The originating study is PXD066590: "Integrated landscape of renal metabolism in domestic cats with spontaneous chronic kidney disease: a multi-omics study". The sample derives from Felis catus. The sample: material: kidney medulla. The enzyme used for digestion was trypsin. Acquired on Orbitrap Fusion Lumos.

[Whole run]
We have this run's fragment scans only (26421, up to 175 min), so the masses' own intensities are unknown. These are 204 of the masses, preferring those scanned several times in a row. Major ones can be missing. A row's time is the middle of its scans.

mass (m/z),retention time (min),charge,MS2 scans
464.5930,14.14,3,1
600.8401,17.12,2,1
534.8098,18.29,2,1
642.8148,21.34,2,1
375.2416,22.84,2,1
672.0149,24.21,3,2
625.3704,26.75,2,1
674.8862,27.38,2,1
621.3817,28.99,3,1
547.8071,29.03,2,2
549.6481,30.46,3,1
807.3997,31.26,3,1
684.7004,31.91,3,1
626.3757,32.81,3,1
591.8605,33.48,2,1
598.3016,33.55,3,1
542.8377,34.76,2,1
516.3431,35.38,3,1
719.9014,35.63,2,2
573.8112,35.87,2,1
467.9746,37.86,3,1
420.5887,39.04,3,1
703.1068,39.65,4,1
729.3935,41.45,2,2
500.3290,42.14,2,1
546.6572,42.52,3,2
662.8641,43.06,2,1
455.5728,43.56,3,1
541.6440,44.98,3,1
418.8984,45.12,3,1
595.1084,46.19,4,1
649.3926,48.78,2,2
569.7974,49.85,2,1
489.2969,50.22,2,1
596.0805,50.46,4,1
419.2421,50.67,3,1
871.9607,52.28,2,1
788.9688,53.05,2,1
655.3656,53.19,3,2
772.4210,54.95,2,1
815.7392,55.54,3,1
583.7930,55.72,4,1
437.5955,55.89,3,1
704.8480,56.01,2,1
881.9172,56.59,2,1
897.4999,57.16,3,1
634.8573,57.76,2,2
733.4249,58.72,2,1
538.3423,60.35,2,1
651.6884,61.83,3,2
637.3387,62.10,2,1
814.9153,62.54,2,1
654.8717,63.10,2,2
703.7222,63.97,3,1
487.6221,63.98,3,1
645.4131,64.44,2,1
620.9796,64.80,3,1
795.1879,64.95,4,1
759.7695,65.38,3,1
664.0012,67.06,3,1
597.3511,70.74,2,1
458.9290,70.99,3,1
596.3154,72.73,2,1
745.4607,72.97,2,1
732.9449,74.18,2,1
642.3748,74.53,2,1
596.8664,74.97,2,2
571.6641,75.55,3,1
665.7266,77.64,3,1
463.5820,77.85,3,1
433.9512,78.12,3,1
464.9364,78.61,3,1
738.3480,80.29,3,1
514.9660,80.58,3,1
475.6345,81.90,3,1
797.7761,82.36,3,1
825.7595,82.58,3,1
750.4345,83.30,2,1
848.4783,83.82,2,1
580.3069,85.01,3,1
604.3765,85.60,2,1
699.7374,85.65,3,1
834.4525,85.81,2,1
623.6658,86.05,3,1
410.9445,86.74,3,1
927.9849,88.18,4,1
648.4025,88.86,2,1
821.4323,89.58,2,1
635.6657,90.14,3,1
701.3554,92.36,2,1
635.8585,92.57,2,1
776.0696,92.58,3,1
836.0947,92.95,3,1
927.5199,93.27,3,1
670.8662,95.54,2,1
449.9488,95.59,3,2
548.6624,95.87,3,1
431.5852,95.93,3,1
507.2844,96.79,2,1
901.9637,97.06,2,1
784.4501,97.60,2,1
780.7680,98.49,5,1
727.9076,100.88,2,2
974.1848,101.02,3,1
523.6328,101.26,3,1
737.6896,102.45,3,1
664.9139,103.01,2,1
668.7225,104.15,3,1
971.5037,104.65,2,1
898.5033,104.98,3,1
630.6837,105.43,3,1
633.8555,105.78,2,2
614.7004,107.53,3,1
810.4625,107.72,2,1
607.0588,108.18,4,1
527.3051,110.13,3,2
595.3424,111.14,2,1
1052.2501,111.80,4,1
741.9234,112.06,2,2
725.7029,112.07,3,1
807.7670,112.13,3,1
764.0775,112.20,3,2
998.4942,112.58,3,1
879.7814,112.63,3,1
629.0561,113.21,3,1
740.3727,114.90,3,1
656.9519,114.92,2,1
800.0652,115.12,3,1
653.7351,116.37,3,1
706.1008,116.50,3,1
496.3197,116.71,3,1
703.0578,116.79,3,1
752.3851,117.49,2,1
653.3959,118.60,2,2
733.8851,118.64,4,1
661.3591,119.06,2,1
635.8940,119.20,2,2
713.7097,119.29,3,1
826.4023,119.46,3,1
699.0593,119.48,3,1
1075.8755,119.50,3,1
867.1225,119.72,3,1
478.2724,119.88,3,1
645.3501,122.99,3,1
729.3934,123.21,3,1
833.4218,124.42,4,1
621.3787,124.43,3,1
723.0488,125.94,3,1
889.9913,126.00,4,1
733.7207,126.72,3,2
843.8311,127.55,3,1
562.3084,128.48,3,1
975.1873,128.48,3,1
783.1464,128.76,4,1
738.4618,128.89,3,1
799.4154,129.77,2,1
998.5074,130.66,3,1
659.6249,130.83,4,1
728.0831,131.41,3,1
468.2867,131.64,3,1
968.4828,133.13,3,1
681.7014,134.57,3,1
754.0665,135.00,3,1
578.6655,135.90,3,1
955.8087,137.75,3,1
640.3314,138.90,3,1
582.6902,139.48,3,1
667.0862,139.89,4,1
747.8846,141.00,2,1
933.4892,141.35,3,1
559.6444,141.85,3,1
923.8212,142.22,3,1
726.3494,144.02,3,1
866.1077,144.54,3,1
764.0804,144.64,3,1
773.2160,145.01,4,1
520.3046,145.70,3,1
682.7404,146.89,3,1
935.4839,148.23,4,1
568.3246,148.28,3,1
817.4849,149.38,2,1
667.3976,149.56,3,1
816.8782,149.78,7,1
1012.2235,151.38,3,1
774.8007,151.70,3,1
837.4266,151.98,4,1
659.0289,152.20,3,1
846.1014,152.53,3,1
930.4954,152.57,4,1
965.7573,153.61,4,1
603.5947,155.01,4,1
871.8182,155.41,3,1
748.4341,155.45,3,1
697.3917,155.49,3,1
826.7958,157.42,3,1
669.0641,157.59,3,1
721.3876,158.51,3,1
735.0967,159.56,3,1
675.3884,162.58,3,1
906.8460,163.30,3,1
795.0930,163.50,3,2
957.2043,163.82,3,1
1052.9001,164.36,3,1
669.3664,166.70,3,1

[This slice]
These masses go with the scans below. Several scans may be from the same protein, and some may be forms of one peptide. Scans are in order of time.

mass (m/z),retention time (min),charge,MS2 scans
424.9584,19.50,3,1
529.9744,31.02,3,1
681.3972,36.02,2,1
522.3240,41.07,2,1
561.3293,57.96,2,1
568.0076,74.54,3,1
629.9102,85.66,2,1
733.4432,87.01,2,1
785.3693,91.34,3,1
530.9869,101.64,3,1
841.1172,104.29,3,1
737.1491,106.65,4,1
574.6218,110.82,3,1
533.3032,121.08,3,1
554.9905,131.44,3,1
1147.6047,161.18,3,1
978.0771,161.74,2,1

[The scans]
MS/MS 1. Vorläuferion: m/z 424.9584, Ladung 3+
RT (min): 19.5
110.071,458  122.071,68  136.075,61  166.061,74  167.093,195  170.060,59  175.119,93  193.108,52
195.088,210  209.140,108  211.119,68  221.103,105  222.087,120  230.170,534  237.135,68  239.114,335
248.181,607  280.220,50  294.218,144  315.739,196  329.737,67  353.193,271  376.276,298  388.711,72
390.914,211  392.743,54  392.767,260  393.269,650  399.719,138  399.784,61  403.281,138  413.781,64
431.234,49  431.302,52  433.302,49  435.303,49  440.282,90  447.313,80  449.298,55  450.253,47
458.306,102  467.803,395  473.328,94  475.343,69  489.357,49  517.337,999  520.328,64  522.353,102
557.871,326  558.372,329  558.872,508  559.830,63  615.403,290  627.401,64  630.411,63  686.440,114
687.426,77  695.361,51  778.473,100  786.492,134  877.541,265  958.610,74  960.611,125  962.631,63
Proposed sequence: none found

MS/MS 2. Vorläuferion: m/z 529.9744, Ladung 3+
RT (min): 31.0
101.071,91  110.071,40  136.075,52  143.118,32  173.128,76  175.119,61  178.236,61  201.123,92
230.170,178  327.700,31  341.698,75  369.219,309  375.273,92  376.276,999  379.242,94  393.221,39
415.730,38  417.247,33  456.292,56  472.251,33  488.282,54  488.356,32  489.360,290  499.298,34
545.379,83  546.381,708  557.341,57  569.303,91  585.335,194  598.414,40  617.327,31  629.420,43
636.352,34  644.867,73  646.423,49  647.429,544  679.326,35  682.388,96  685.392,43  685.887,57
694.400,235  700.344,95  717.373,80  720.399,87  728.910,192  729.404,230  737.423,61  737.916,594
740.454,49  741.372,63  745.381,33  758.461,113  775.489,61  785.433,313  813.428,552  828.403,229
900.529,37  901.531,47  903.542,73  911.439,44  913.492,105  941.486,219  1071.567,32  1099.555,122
Proposed sequence: ISVREPMQTGIK(tmt)
How sure: confident, 99%
Peak assignments:
| m/z | ion |
|---|---|
| 101.071 | immonium Q |
| 173.128 | a2 |
| 201.123 | b2 |
| 230.170 | cleaved tag |
| 341.698 | b6^2 |
| 376.276 | y1 |
| 379.242 | y5-H2O^2 |
| 456.292 | b4 |
| 472.251 | internal SVRE |
| 489.360 | y2 |
| 546.381 | y3 |
| 557.341 | a5 |
| 585.335 | b5 |
| 629.420 | y4-H2O |
| 636.352 | y9-NH3^2 |
| 644.867 | y9^2 |
| 647.429 | y4 |
| 682.388 | b6 |
| 685.392 | y10-H2O^2 |
| 685.887 | y10-NH3^2 |
| 694.400 | y10^2 |
| 728.910 | y11-H2O^2 |
| 729.404 | y11-NH3^2 |
| 737.916 | y11^2 |
| 758.461 | y5-NH3 |
| 775.489 | y5 |
| 785.433 | a7 |
| 813.428 | b7 |
| 913.492 | a8 |
| 941.486 | b8 |
| 1071.567 | a10 |
| 1099.555 | b10 |

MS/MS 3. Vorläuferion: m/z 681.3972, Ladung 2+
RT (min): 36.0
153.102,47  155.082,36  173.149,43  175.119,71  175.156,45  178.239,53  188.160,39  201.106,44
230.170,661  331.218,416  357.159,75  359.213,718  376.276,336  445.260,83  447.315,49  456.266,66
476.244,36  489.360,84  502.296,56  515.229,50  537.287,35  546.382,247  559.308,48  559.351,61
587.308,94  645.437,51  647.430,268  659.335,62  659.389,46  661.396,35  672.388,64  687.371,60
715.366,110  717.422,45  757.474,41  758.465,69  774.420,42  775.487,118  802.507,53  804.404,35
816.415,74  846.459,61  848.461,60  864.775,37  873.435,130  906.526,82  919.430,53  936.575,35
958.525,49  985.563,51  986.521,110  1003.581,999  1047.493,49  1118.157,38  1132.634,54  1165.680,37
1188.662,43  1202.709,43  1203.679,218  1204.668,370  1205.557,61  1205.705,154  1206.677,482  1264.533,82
Against scan 2, the neutral mass is about 226.12 Da lighter. Recurring here: scan 2's y1, y2, y3, y4 and y5. Moved by the same mass: that scan's b5 to 359.213 (b1 here), b6 to 456.266 (b2 here), b7 to 587.308 (b3 here), b8 to 715.366 (b4 here), b10 to 873.435 (b6 here).
Proposed sequence: (tmt)-EPMQTGIK(tmt)
How sure: confident, 99%
Peak assignments:
| m/z | ion |
|---|---|
| 230.170 | cleaved tag |
| 331.218 | a1 |
| 357.159 | internal PMQ |
| 359.213 | b1 |
| 376.276 | y1 |
| 445.260 | y6-NH3^2 |
| 456.266 | b2 |
| 489.360 | y2 |
| 502.296 | y7^2 |
| 515.229 | internal PMQTG |
| 546.382 | y3 |
| 559.308 | a3 |
| 587.308 | b3 |
| 647.430 | y4 |
| 672.388 | precursor-H2O^2 |
| 687.371 | a4 |
| 715.366 | b4 |
| 757.474 | y5-H2O |
| 758.465 | y5-NH3 |
| 775.487 | y5 |
| 816.415 | b5 |
| 873.435 | b6 |
| 906.526 | y6 |
| 958.525 | a7 |
| 985.563 | y7-H2O |
| 986.521 | b7 |
| 1003.581 | y7 |

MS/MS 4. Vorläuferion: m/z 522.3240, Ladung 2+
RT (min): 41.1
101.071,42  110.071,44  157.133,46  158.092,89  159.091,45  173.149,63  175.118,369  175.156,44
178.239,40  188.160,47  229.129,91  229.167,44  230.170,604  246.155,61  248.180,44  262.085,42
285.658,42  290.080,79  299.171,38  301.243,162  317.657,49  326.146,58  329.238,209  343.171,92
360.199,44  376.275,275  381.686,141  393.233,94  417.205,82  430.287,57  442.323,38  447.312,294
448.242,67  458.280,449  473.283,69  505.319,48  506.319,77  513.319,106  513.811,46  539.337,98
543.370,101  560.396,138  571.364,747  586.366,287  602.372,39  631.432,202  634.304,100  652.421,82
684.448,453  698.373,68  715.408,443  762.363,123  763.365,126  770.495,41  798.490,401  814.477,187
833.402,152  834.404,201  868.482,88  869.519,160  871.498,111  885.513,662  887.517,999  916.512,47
Proposed sequence: (tmt)-VEIINAR
How sure: confident, 99%
Peak assignments:
| m/z | ion |
|---|---|
| 158.092 | y1-NH3 |
| 175.118 | y1 |
| 229.129 | y2-NH3 |
| 230.170 | cleaved tag |
| 246.155 | y2 |
| 299.171 | internal INA |
| 301.243 | a1 |
| 329.238 | b1 |
| 343.171 | y3-NH3 |
| 360.199 | y3 |
| 430.287 | a2 |
| 458.280 | b2 |
| 473.283 | y4 |
| 513.319 | precursor-H2O^2 |
| 513.811 | precursor-NH3^2 |
| 543.370 | a3 |
| 571.364 | b3 |
| 586.366 | y5 |
| 684.448 | b4 |
| 715.408 | y6 |
| 770.495 | a5 |
| 798.490 | b5 |
| 869.519 | b6 |

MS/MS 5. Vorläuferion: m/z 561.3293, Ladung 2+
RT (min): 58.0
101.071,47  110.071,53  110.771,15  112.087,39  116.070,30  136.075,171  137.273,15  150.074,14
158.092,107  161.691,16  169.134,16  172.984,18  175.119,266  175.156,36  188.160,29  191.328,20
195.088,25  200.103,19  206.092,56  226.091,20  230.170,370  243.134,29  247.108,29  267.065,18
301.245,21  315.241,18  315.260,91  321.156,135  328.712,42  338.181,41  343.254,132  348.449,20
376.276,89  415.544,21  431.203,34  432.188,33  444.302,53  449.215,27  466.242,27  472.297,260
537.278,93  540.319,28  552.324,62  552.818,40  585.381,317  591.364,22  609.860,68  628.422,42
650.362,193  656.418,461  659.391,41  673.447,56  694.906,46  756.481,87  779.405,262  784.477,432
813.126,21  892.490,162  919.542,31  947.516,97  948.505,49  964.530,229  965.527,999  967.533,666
Proposed sequence: (tmt)-LELAQYR
How sure: confident, 99%
Peak assignments:
| m/z | ion |
|---|---|
| 101.071 | immonium Q |
| 112.087 | immonium R-NH3 |
| 136.075 | immonium Y |
| 158.092 | y1-NH3 |
| 175.119 | y1 |
| 200.103 | internal AQ |
| 230.170 | cleaved tag |
| 243.134 | internal EL |
| 315.260 | a1 |
| 321.156 | y2-NH3 |
| 338.181 | y2 |
| 343.254 | b1 |
| 444.302 | a2 |
| 449.215 | y3-NH3 |
| 466.242 | y3 |
| 472.297 | b2 |
| 537.278 | y4 |
| 552.324 | precursor-H2O^2 |
| 552.818 | precursor-NH3^2 |
| 585.381 | b3 |
| 628.422 | a4 |
| 650.362 | y5 |
| 656.418 | b4 |
| 756.481 | a5 |
| 779.405 | y6 |
| 784.477 | b5 |

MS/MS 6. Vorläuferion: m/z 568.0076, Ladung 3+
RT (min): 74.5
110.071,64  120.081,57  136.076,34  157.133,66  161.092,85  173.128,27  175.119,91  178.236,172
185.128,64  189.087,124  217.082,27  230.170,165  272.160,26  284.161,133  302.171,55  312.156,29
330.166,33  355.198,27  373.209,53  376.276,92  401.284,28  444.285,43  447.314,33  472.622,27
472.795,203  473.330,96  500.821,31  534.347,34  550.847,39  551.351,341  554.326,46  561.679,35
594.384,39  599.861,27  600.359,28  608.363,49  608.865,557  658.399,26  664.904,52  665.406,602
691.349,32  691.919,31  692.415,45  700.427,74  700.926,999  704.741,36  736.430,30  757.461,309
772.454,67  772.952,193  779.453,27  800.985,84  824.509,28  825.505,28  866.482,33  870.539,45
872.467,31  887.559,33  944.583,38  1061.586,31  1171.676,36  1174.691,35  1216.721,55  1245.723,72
Proposed sequence: TSIAIDTIINQK(tmt)R
How sure: confident, 99%
Peak assignments:
| m/z | ion |
|---|---|
| 157.133 | internal IA-CO |
| 161.092 | a2 |
| 175.119 | y1 |
| 185.128 | internal IA |
| 189.087 | b2 |
| 217.082 | internal DT |
| 230.170 | cleaved tag |
| 272.160 | internal SIA |
| 284.161 | b3-H2O |
| 302.171 | b3 |
| 312.156 | internal IDT-H2O |
| 330.166 | internal IDT |
| 355.198 | b4-H2O |
| 373.209 | b4 |
| 444.285 | y5^2 |
| 551.351 | y7^2 |
| 599.861 | y8-H2O^2 |
| 600.359 | y8-H2O^2 isotope |
| 608.865 | y8^2 |
| 665.406 | y9^2 |
| 691.919 | y10-H2O^2 |
| 692.415 | y10-NH3^2 |
| 700.926 | y10^2 |
| 757.461 | y11^2 |
| 800.985 | y12^2 |
| 870.539 | y5-NH3 |
| 887.559 | y5 |
| 1216.721 | y8 |

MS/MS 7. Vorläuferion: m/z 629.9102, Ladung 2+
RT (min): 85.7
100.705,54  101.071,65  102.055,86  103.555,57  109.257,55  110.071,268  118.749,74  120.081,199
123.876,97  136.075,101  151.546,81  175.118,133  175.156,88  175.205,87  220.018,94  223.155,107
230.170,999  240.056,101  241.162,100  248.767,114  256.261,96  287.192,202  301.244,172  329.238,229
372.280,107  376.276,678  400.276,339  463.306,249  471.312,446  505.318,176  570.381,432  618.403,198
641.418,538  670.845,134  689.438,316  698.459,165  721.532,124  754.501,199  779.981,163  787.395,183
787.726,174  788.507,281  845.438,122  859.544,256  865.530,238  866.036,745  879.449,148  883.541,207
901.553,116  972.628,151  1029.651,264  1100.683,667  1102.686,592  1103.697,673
Proposed sequence: (tmt)-GLAVALEK(tmt)
How sure: confident, 99%
Peak assignments:
| m/z | ion |
|---|---|
| 102.055 | immonium E |
| 230.170 | cleaved tag |
| 287.192 | b1 |
| 372.280 | a2 |
| 376.276 | y1 |
| 400.276 | b2 |
| 471.312 | b3 |
| 505.318 | y2 |
| 570.381 | b4 |
| 618.403 | y3 |
| 641.418 | b5 |
| 689.438 | y4 |
| 754.501 | b6 |
| 788.507 | y5 |
| 859.544 | y6 |
| 865.530 | b7-H2O |
| 883.541 | b7 |
| 972.628 | y7 |

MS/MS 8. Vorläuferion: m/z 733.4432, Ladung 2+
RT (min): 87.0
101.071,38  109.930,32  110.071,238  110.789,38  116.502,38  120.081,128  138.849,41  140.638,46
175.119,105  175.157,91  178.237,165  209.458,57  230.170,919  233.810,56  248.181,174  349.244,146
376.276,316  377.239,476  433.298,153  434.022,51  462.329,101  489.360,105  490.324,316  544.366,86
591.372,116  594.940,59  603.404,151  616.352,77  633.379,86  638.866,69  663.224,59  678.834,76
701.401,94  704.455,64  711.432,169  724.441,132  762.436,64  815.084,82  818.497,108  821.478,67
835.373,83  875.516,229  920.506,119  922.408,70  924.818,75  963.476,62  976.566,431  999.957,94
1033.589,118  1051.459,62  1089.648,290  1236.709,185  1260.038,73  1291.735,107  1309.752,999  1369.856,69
Proposed sequence: (tmt)-FITGGGTGLGK(tmt)
How sure: confident, 99%
Peak assignments:
| m/z | ion |
|---|---|
| 120.081 | immonium F |
| 230.170 | cleaved tag |
| 349.244 | a1 |
| 376.276 | y1 |
| 377.239 | b1 |
| 433.298 | y2 |
| 462.329 | a2 |
| 490.324 | b2 |
| 591.372 | b3 |
| 603.404 | y4 |
| 704.455 | y5 |
| 724.441 | precursor-H2O^2 |
| 762.436 | b6 |
| 818.497 | y7 |
| 875.516 | y8 |
| 920.506 | b8 |
| 976.566 | y9 |
| 1033.589 | b9 |
| 1089.648 | y10 |

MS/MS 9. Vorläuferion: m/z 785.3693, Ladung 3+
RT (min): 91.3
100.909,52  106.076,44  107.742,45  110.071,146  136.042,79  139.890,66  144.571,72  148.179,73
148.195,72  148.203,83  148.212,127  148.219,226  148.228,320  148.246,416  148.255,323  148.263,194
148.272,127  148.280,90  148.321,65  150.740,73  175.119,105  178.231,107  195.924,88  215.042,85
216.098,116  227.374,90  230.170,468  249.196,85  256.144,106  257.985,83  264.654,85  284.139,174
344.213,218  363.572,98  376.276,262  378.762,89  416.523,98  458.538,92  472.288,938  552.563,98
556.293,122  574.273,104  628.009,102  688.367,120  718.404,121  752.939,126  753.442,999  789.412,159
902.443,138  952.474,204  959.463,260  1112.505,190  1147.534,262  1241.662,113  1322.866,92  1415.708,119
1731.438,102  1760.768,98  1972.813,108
Proposed sequence: (tmt)-NPDGSTTGPWC(cam)YTTDPTVR
How sure: confident, 99%
Peak assignments:
| m/z | ion |
|---|---|
| 175.119 | y1 |
| 230.170 | cleaved tag |
| 344.213 | b1 |
| 472.288 | y4 |
| 556.293 | b3 |
| 688.367 | y6 |
| 789.412 | y7 |
| 902.443 | b7 |
| 952.474 | y8 |
| 959.463 | b8 |
| 1112.505 | y9 |

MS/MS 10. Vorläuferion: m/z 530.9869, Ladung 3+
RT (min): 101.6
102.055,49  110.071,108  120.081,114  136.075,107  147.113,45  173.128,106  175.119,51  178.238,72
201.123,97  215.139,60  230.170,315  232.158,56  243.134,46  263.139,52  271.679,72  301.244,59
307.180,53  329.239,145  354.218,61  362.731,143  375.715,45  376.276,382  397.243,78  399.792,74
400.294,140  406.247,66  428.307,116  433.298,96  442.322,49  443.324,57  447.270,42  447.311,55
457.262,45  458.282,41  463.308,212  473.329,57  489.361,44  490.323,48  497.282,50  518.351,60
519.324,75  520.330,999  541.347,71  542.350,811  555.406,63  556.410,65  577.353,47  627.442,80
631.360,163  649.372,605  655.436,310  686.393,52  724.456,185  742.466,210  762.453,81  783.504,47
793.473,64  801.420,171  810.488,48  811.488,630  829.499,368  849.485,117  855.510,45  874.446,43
Proposed sequence: (tmt)-VVNISSLEGSK(tmt)
How sure: confident, 99%
Peak assignments:
| m/z | ion |
|---|---|
| 102.055 | immonium E |
| 173.128 | internal IS-CO |
| 201.123 | internal IS |
| 215.139 | internal LE-CO |
| 230.170 | cleaved tag |
| 232.158 | y2^2 |
| 243.134 | internal LE |
| 301.244 | a1 |
| 329.239 | b1 |
| 376.276 | y1 |
| 428.307 | b2 |
| 463.308 | y2 |
| 520.330 | y3 |
| 542.350 | b3 |
| 627.442 | a4 |
| 631.360 | y4-H2O |
| 649.372 | y4 |
| 655.436 | b4 |
| 724.456 | b5-H2O |
| 742.466 | b5 |
| 762.453 | y5 |
| 811.488 | b6-H2O |
| 829.499 | b6 |
| 849.485 | y6 |

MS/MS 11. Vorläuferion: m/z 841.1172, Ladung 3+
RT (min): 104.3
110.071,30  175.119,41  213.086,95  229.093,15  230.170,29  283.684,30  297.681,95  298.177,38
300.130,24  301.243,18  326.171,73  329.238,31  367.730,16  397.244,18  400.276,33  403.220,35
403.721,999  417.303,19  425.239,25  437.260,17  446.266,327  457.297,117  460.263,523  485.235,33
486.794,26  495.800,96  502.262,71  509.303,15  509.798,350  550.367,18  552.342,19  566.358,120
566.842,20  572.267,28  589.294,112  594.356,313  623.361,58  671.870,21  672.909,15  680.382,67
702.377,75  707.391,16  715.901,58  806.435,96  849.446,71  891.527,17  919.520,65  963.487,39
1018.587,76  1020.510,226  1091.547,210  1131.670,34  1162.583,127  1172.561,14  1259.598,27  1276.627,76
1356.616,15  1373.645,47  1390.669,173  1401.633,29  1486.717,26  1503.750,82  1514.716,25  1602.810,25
Proposed sequence: (tmt)-VAGHPDIVINNAAGNFISPTER
How sure: confident, 99%
Peak assignments:
| m/z | ion |
|---|---|
| 110.071 | immonium H |
| 175.119 | y1 |
| 213.086 | internal PD |
| 229.093 | internal NN |
| 230.170 | cleaved tag |
| 297.681 | b4^2 |
| 298.177 | internal ISP |
| 300.130 | internal NNA |
| 301.243 | a1 |
| 326.171 | internal PDI |
| 329.238 | b1 |
| 400.276 | b2 |
| 403.721 | b6^2 |
| 425.239 | internal PDIV |
| 457.297 | b3 |
| 460.263 | b7^2 |
| 485.235 | y4-NH3 |
| 502.262 | y4 |
| 509.798 | b8^2 |
| 566.358 | a4 |
| 572.267 | y5-NH3 |
| 589.294 | y5 |
| 594.356 | b4 |
| 623.361 | b10^2 |
| 671.870 | b11-NH3^2 |
| 680.382 | b11^2 |
| 702.377 | y6 |
| 707.391 | b12-NH3^2 |
| 715.901 | b12^2 |
| 806.435 | b6 |
| 849.446 | y7 |
| 891.527 | a7 |
| 919.520 | b7 |
| 963.487 | y8 |
| 1018.587 | b8 |
| 1020.510 | y9 |
| 1091.547 | y10 |
| 1131.670 | b9 |
| 1162.583 | y11 |
| 1259.598 | y12-NH3 |
| 1276.627 | y12 |
| 1373.645 | y13-NH3 |
| 1390.669 | y13 |
| 1486.717 | y14-NH3 |
| 1503.750 | y14 |
| 1602.810 | y15 |

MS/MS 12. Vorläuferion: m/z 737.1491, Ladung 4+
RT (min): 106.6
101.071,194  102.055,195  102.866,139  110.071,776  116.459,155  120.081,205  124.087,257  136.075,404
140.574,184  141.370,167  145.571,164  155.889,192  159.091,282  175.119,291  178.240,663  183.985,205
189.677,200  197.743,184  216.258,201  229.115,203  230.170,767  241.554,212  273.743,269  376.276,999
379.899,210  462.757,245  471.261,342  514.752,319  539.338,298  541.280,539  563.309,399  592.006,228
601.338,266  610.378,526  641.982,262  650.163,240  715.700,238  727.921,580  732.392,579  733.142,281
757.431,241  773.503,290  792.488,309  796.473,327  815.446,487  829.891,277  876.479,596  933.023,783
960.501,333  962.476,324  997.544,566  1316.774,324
Proposed sequence: (tmt)-AVTEQGHELSNEERNLLSVAYK(tmt)
How sure: probable, 90%
Peak assignments:
| m/z | ion |
|---|---|
| 101.071 | immonium Q |
| 102.055 | immonium E |
| 110.071 | immonium H |
| 136.075 | immonium Y |
| 230.170 | cleaved tag |
| 376.276 | y1 |
| 539.338 | y2 |
| 541.280 | b8^2 |
| 610.378 | y3 |
| 641.982 | b15^3 |
| 796.473 | y5 |
| 815.446 | b6 |
| 876.479 | y13^2 |
| 933.023 | y14^2 |
| 962.476 | b15^2 |
| 997.544 | y15^2 |

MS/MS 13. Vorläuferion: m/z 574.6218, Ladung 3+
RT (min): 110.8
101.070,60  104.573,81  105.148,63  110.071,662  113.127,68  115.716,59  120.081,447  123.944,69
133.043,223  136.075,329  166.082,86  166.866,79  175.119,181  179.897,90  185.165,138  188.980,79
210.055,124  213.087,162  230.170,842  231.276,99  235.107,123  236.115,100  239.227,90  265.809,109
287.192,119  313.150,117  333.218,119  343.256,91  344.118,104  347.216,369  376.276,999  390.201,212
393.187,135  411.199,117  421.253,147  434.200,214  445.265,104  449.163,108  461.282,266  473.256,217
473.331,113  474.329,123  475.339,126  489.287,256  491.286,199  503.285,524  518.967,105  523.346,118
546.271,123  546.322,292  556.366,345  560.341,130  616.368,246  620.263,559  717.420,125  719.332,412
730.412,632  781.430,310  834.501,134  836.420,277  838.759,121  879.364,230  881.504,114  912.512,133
Proposed sequence: (tmt)-LC(cam)LNIC(cam)VGESGDR
How sure: confident, 99%
Peak assignments:
| m/z | ion |
|---|---|
| 133.043 | immonium C(cam) |
| 175.119 | y1 |
| 230.170 | cleaved tag |
| 343.256 | b1 |
| 434.200 | y4 |
| 503.285 | b2 |
| 616.368 | b3 |
| 620.263 | y6 |
| 719.332 | y7 |
| 730.412 | b4 |
| 879.364 | y8 |

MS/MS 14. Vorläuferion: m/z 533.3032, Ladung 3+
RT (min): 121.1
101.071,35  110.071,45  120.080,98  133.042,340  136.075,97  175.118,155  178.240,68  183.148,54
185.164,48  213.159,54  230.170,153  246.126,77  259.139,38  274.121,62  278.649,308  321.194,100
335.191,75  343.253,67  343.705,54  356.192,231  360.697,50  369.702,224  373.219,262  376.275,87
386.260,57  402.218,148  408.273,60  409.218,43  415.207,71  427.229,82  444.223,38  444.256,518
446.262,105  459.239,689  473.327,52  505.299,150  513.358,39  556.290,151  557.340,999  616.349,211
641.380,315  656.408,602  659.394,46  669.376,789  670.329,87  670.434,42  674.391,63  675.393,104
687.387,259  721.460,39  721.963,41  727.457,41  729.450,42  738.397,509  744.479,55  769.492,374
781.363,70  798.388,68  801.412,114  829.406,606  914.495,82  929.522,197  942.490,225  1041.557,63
Proposed sequence: (tmt)-GDGPIC(cam)LVLAPTR
How sure: confident, 99%
Peak assignments:
| m/z | ion |
|---|---|
| 133.042 | immonium C(cam) |
| 175.118 | y1 |
| 185.164 | internal LV-CO |
| 213.159 | internal LV |
| 230.170 | cleaved tag |
| 246.126 | internal IC(cam)-CO |
| 259.139 | y2-NH3 |
| 274.121 | internal IC(cam) |
| 356.192 | y3-NH3 |
| 373.219 | y3 |
| 402.218 | b2 |
| 427.229 | y4-NH3 |
| 444.256 | y4 |
| 459.239 | b3 |
| 556.290 | b4 |
| 557.340 | y5 |
| 641.380 | a5 |
| 656.408 | y6 |
| 669.376 | b5 |
| 769.492 | y7 |
| 801.412 | a6 |
| 829.406 | b6 |
| 914.495 | a7 |
| 929.522 | y8 |
| 942.490 | b7 |
| 1041.557 | b8 |

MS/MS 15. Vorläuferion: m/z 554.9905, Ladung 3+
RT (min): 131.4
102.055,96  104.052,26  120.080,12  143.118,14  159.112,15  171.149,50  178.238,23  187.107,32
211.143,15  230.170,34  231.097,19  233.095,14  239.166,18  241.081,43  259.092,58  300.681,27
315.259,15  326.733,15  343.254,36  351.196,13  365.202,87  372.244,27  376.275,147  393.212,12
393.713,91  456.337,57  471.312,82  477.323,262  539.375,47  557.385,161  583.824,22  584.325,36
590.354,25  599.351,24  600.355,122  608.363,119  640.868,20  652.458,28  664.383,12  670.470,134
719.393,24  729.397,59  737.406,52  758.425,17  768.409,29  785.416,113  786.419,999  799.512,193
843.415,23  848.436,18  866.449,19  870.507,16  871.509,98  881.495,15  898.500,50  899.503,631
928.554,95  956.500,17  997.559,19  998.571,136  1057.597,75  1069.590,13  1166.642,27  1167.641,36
Proposed sequence: (tmt)-LITQ(deam)LEEETK(tmt)
How sure: possible, 50%
Alternatives: (tmt)-LITLQ(deam)EEETK(tmt) - possible, 45%
Peak assignments for the first candidate:
| m/z | ion |
|---|---|
| 102.055 | immonium E |
| 230.170 | cleaved tag |
| 239.166 | y2^2 |
| 315.259 | a1 |
| 343.254 | b1 |
| 376.275 | y1 |
| 456.337 | b2 |
| 477.323 | y2 |
| 539.375 | b3-H2O |
| 557.385 | b3 |
| 799.512 | b5 |
| 928.554 | b6 |
| 1057.597 | b7 |

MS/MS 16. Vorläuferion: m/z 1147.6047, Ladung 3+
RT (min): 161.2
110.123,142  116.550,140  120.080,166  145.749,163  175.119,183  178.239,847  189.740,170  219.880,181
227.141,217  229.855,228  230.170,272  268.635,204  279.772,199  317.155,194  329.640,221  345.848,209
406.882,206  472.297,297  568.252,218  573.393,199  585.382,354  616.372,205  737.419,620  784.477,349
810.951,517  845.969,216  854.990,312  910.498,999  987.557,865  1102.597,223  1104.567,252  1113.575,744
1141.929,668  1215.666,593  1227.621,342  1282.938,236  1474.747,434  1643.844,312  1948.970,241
Compared with scan 5, this peptide measures about 2319.15 Da heavier. Recurring here: that scan's b2, b3, b5 and y1.
Proposed sequence: (tmt)-LELAQYREVAAFAQFGSDLDAATQQLLSR
How sure: probable, 90%
Peak assignments:
| m/z | ion |
|---|---|
| 120.080 | immonium F |
| 175.119 | y1 |
| 230.170 | cleaved tag |
| 472.297 | b2 |
| 585.382 | b3 |
| 616.372 | y5 |
| 737.419 | b11^2 |
| 784.477 | b5 |
| 810.951 | b12^2 |
| 910.498 | b14^2 |
| 987.557 | y9 |
| 1102.597 | y10 |
| 1104.567 | b18-H2O^2 |
| 1113.575 | b18^2 |
| 1141.929 | precursor-NH3^3 |
| 1215.666 | y11 |
| 1227.621 | b20^2 |
| 1474.747 | y14 |

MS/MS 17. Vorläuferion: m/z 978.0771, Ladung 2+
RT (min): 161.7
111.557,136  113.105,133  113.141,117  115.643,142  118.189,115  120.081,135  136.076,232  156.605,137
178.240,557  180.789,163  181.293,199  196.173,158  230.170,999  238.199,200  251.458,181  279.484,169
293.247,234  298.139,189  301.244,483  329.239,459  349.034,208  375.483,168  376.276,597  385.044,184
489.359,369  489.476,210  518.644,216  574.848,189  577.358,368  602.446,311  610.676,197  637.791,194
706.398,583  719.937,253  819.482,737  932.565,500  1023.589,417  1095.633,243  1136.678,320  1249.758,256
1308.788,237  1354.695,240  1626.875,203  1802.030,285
Proposed sequence: (tmt)-VTFELLYEELLK(tmt)
How sure: likely, 75%
Peak assignments:
| m/z | ion |
|---|---|
| 120.081 | immonium F |
| 136.076 | immonium Y |
| 230.170 | cleaved tag |
| 301.244 | a1 |
| 329.239 | b1 |
| 376.276 | y1 |
| 489.359 | y2 |
| 577.358 | b3 |
| 602.446 | y3 |
| 706.398 | b4 |
| 819.482 | b5 |
| 932.565 | b6 |
| 1023.589 | y6 |
| 1095.633 | b7 |
| 1136.678 | y7 |
| 1249.758 | y8 |

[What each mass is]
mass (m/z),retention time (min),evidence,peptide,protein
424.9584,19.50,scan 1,unknown,-
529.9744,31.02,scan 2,ISVREPMQTGIK(tmt),ATP5F1A
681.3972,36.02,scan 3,(tmt)-EPMQTGIK(tmt),ATP5F1A
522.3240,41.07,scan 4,(tmt)-VEIINAR,GGT1
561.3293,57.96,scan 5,(tmt)-LELAQYR,ATP5F1A
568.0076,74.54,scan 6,TSIAIDTIINQK(tmt)R,ATP5F1A
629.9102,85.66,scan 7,(tmt)-GLAVALEK(tmt),GGT1
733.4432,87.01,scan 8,(tmt)-FITGGGTGLGK(tmt),NADK
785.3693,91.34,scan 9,(tmt)-NPDGSTTGPWC(cam)YTTDPTVR,Prothrombin (A0ABI7XSQ2)
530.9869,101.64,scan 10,(tmt)-VVNISSLEGSK(tmt),CBR3
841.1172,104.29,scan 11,(tmt)-VAGHPDIVINNAAGNFISPTER,NADK
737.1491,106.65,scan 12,(tmt)-AVTEQGHELSNEERNLLSVAYK(tmt),YWHAB
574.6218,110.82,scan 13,(tmt)-LC(cam)LNIC(cam)VGESGDR,ELOA
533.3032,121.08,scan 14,(tmt)-GDGPIC(cam)LVLAPTR,DDX17
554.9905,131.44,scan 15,(tmt)-LITQ(deam)LEEETK(tmt) (uncertain),"HMMR, if the peptide is right"
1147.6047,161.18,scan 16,(tmt)-LELAQYREVAAFAQFGSDLDAATQQLLSR,ATP5F1A
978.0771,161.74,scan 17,(tmt)-VTFELLYEELLK(tmt) (uncertain),-

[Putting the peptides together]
- Scans 2, 3, 5, 6 and 16: 5 peptides of ATP synthase subunit alpha (ATP5F1A, A0ABI7YD11). These scans cover residues 183-194, 219-231 and 435-463 of its 553 residues.
- Scans 4 and 7: 2 peptides of Glutathione hydrolase (GGT1, A0ABI7Z0N0). These scans cover residues 100-106 and 172-179 of its 568 residues.
- Scans 8 and 11: 2 peptides of 2,4-dienoyl-CoA reductase 1 (NADK, A0ABI7YMC4). These scans cover residues 260-270 and 331-352 of its 532 residues.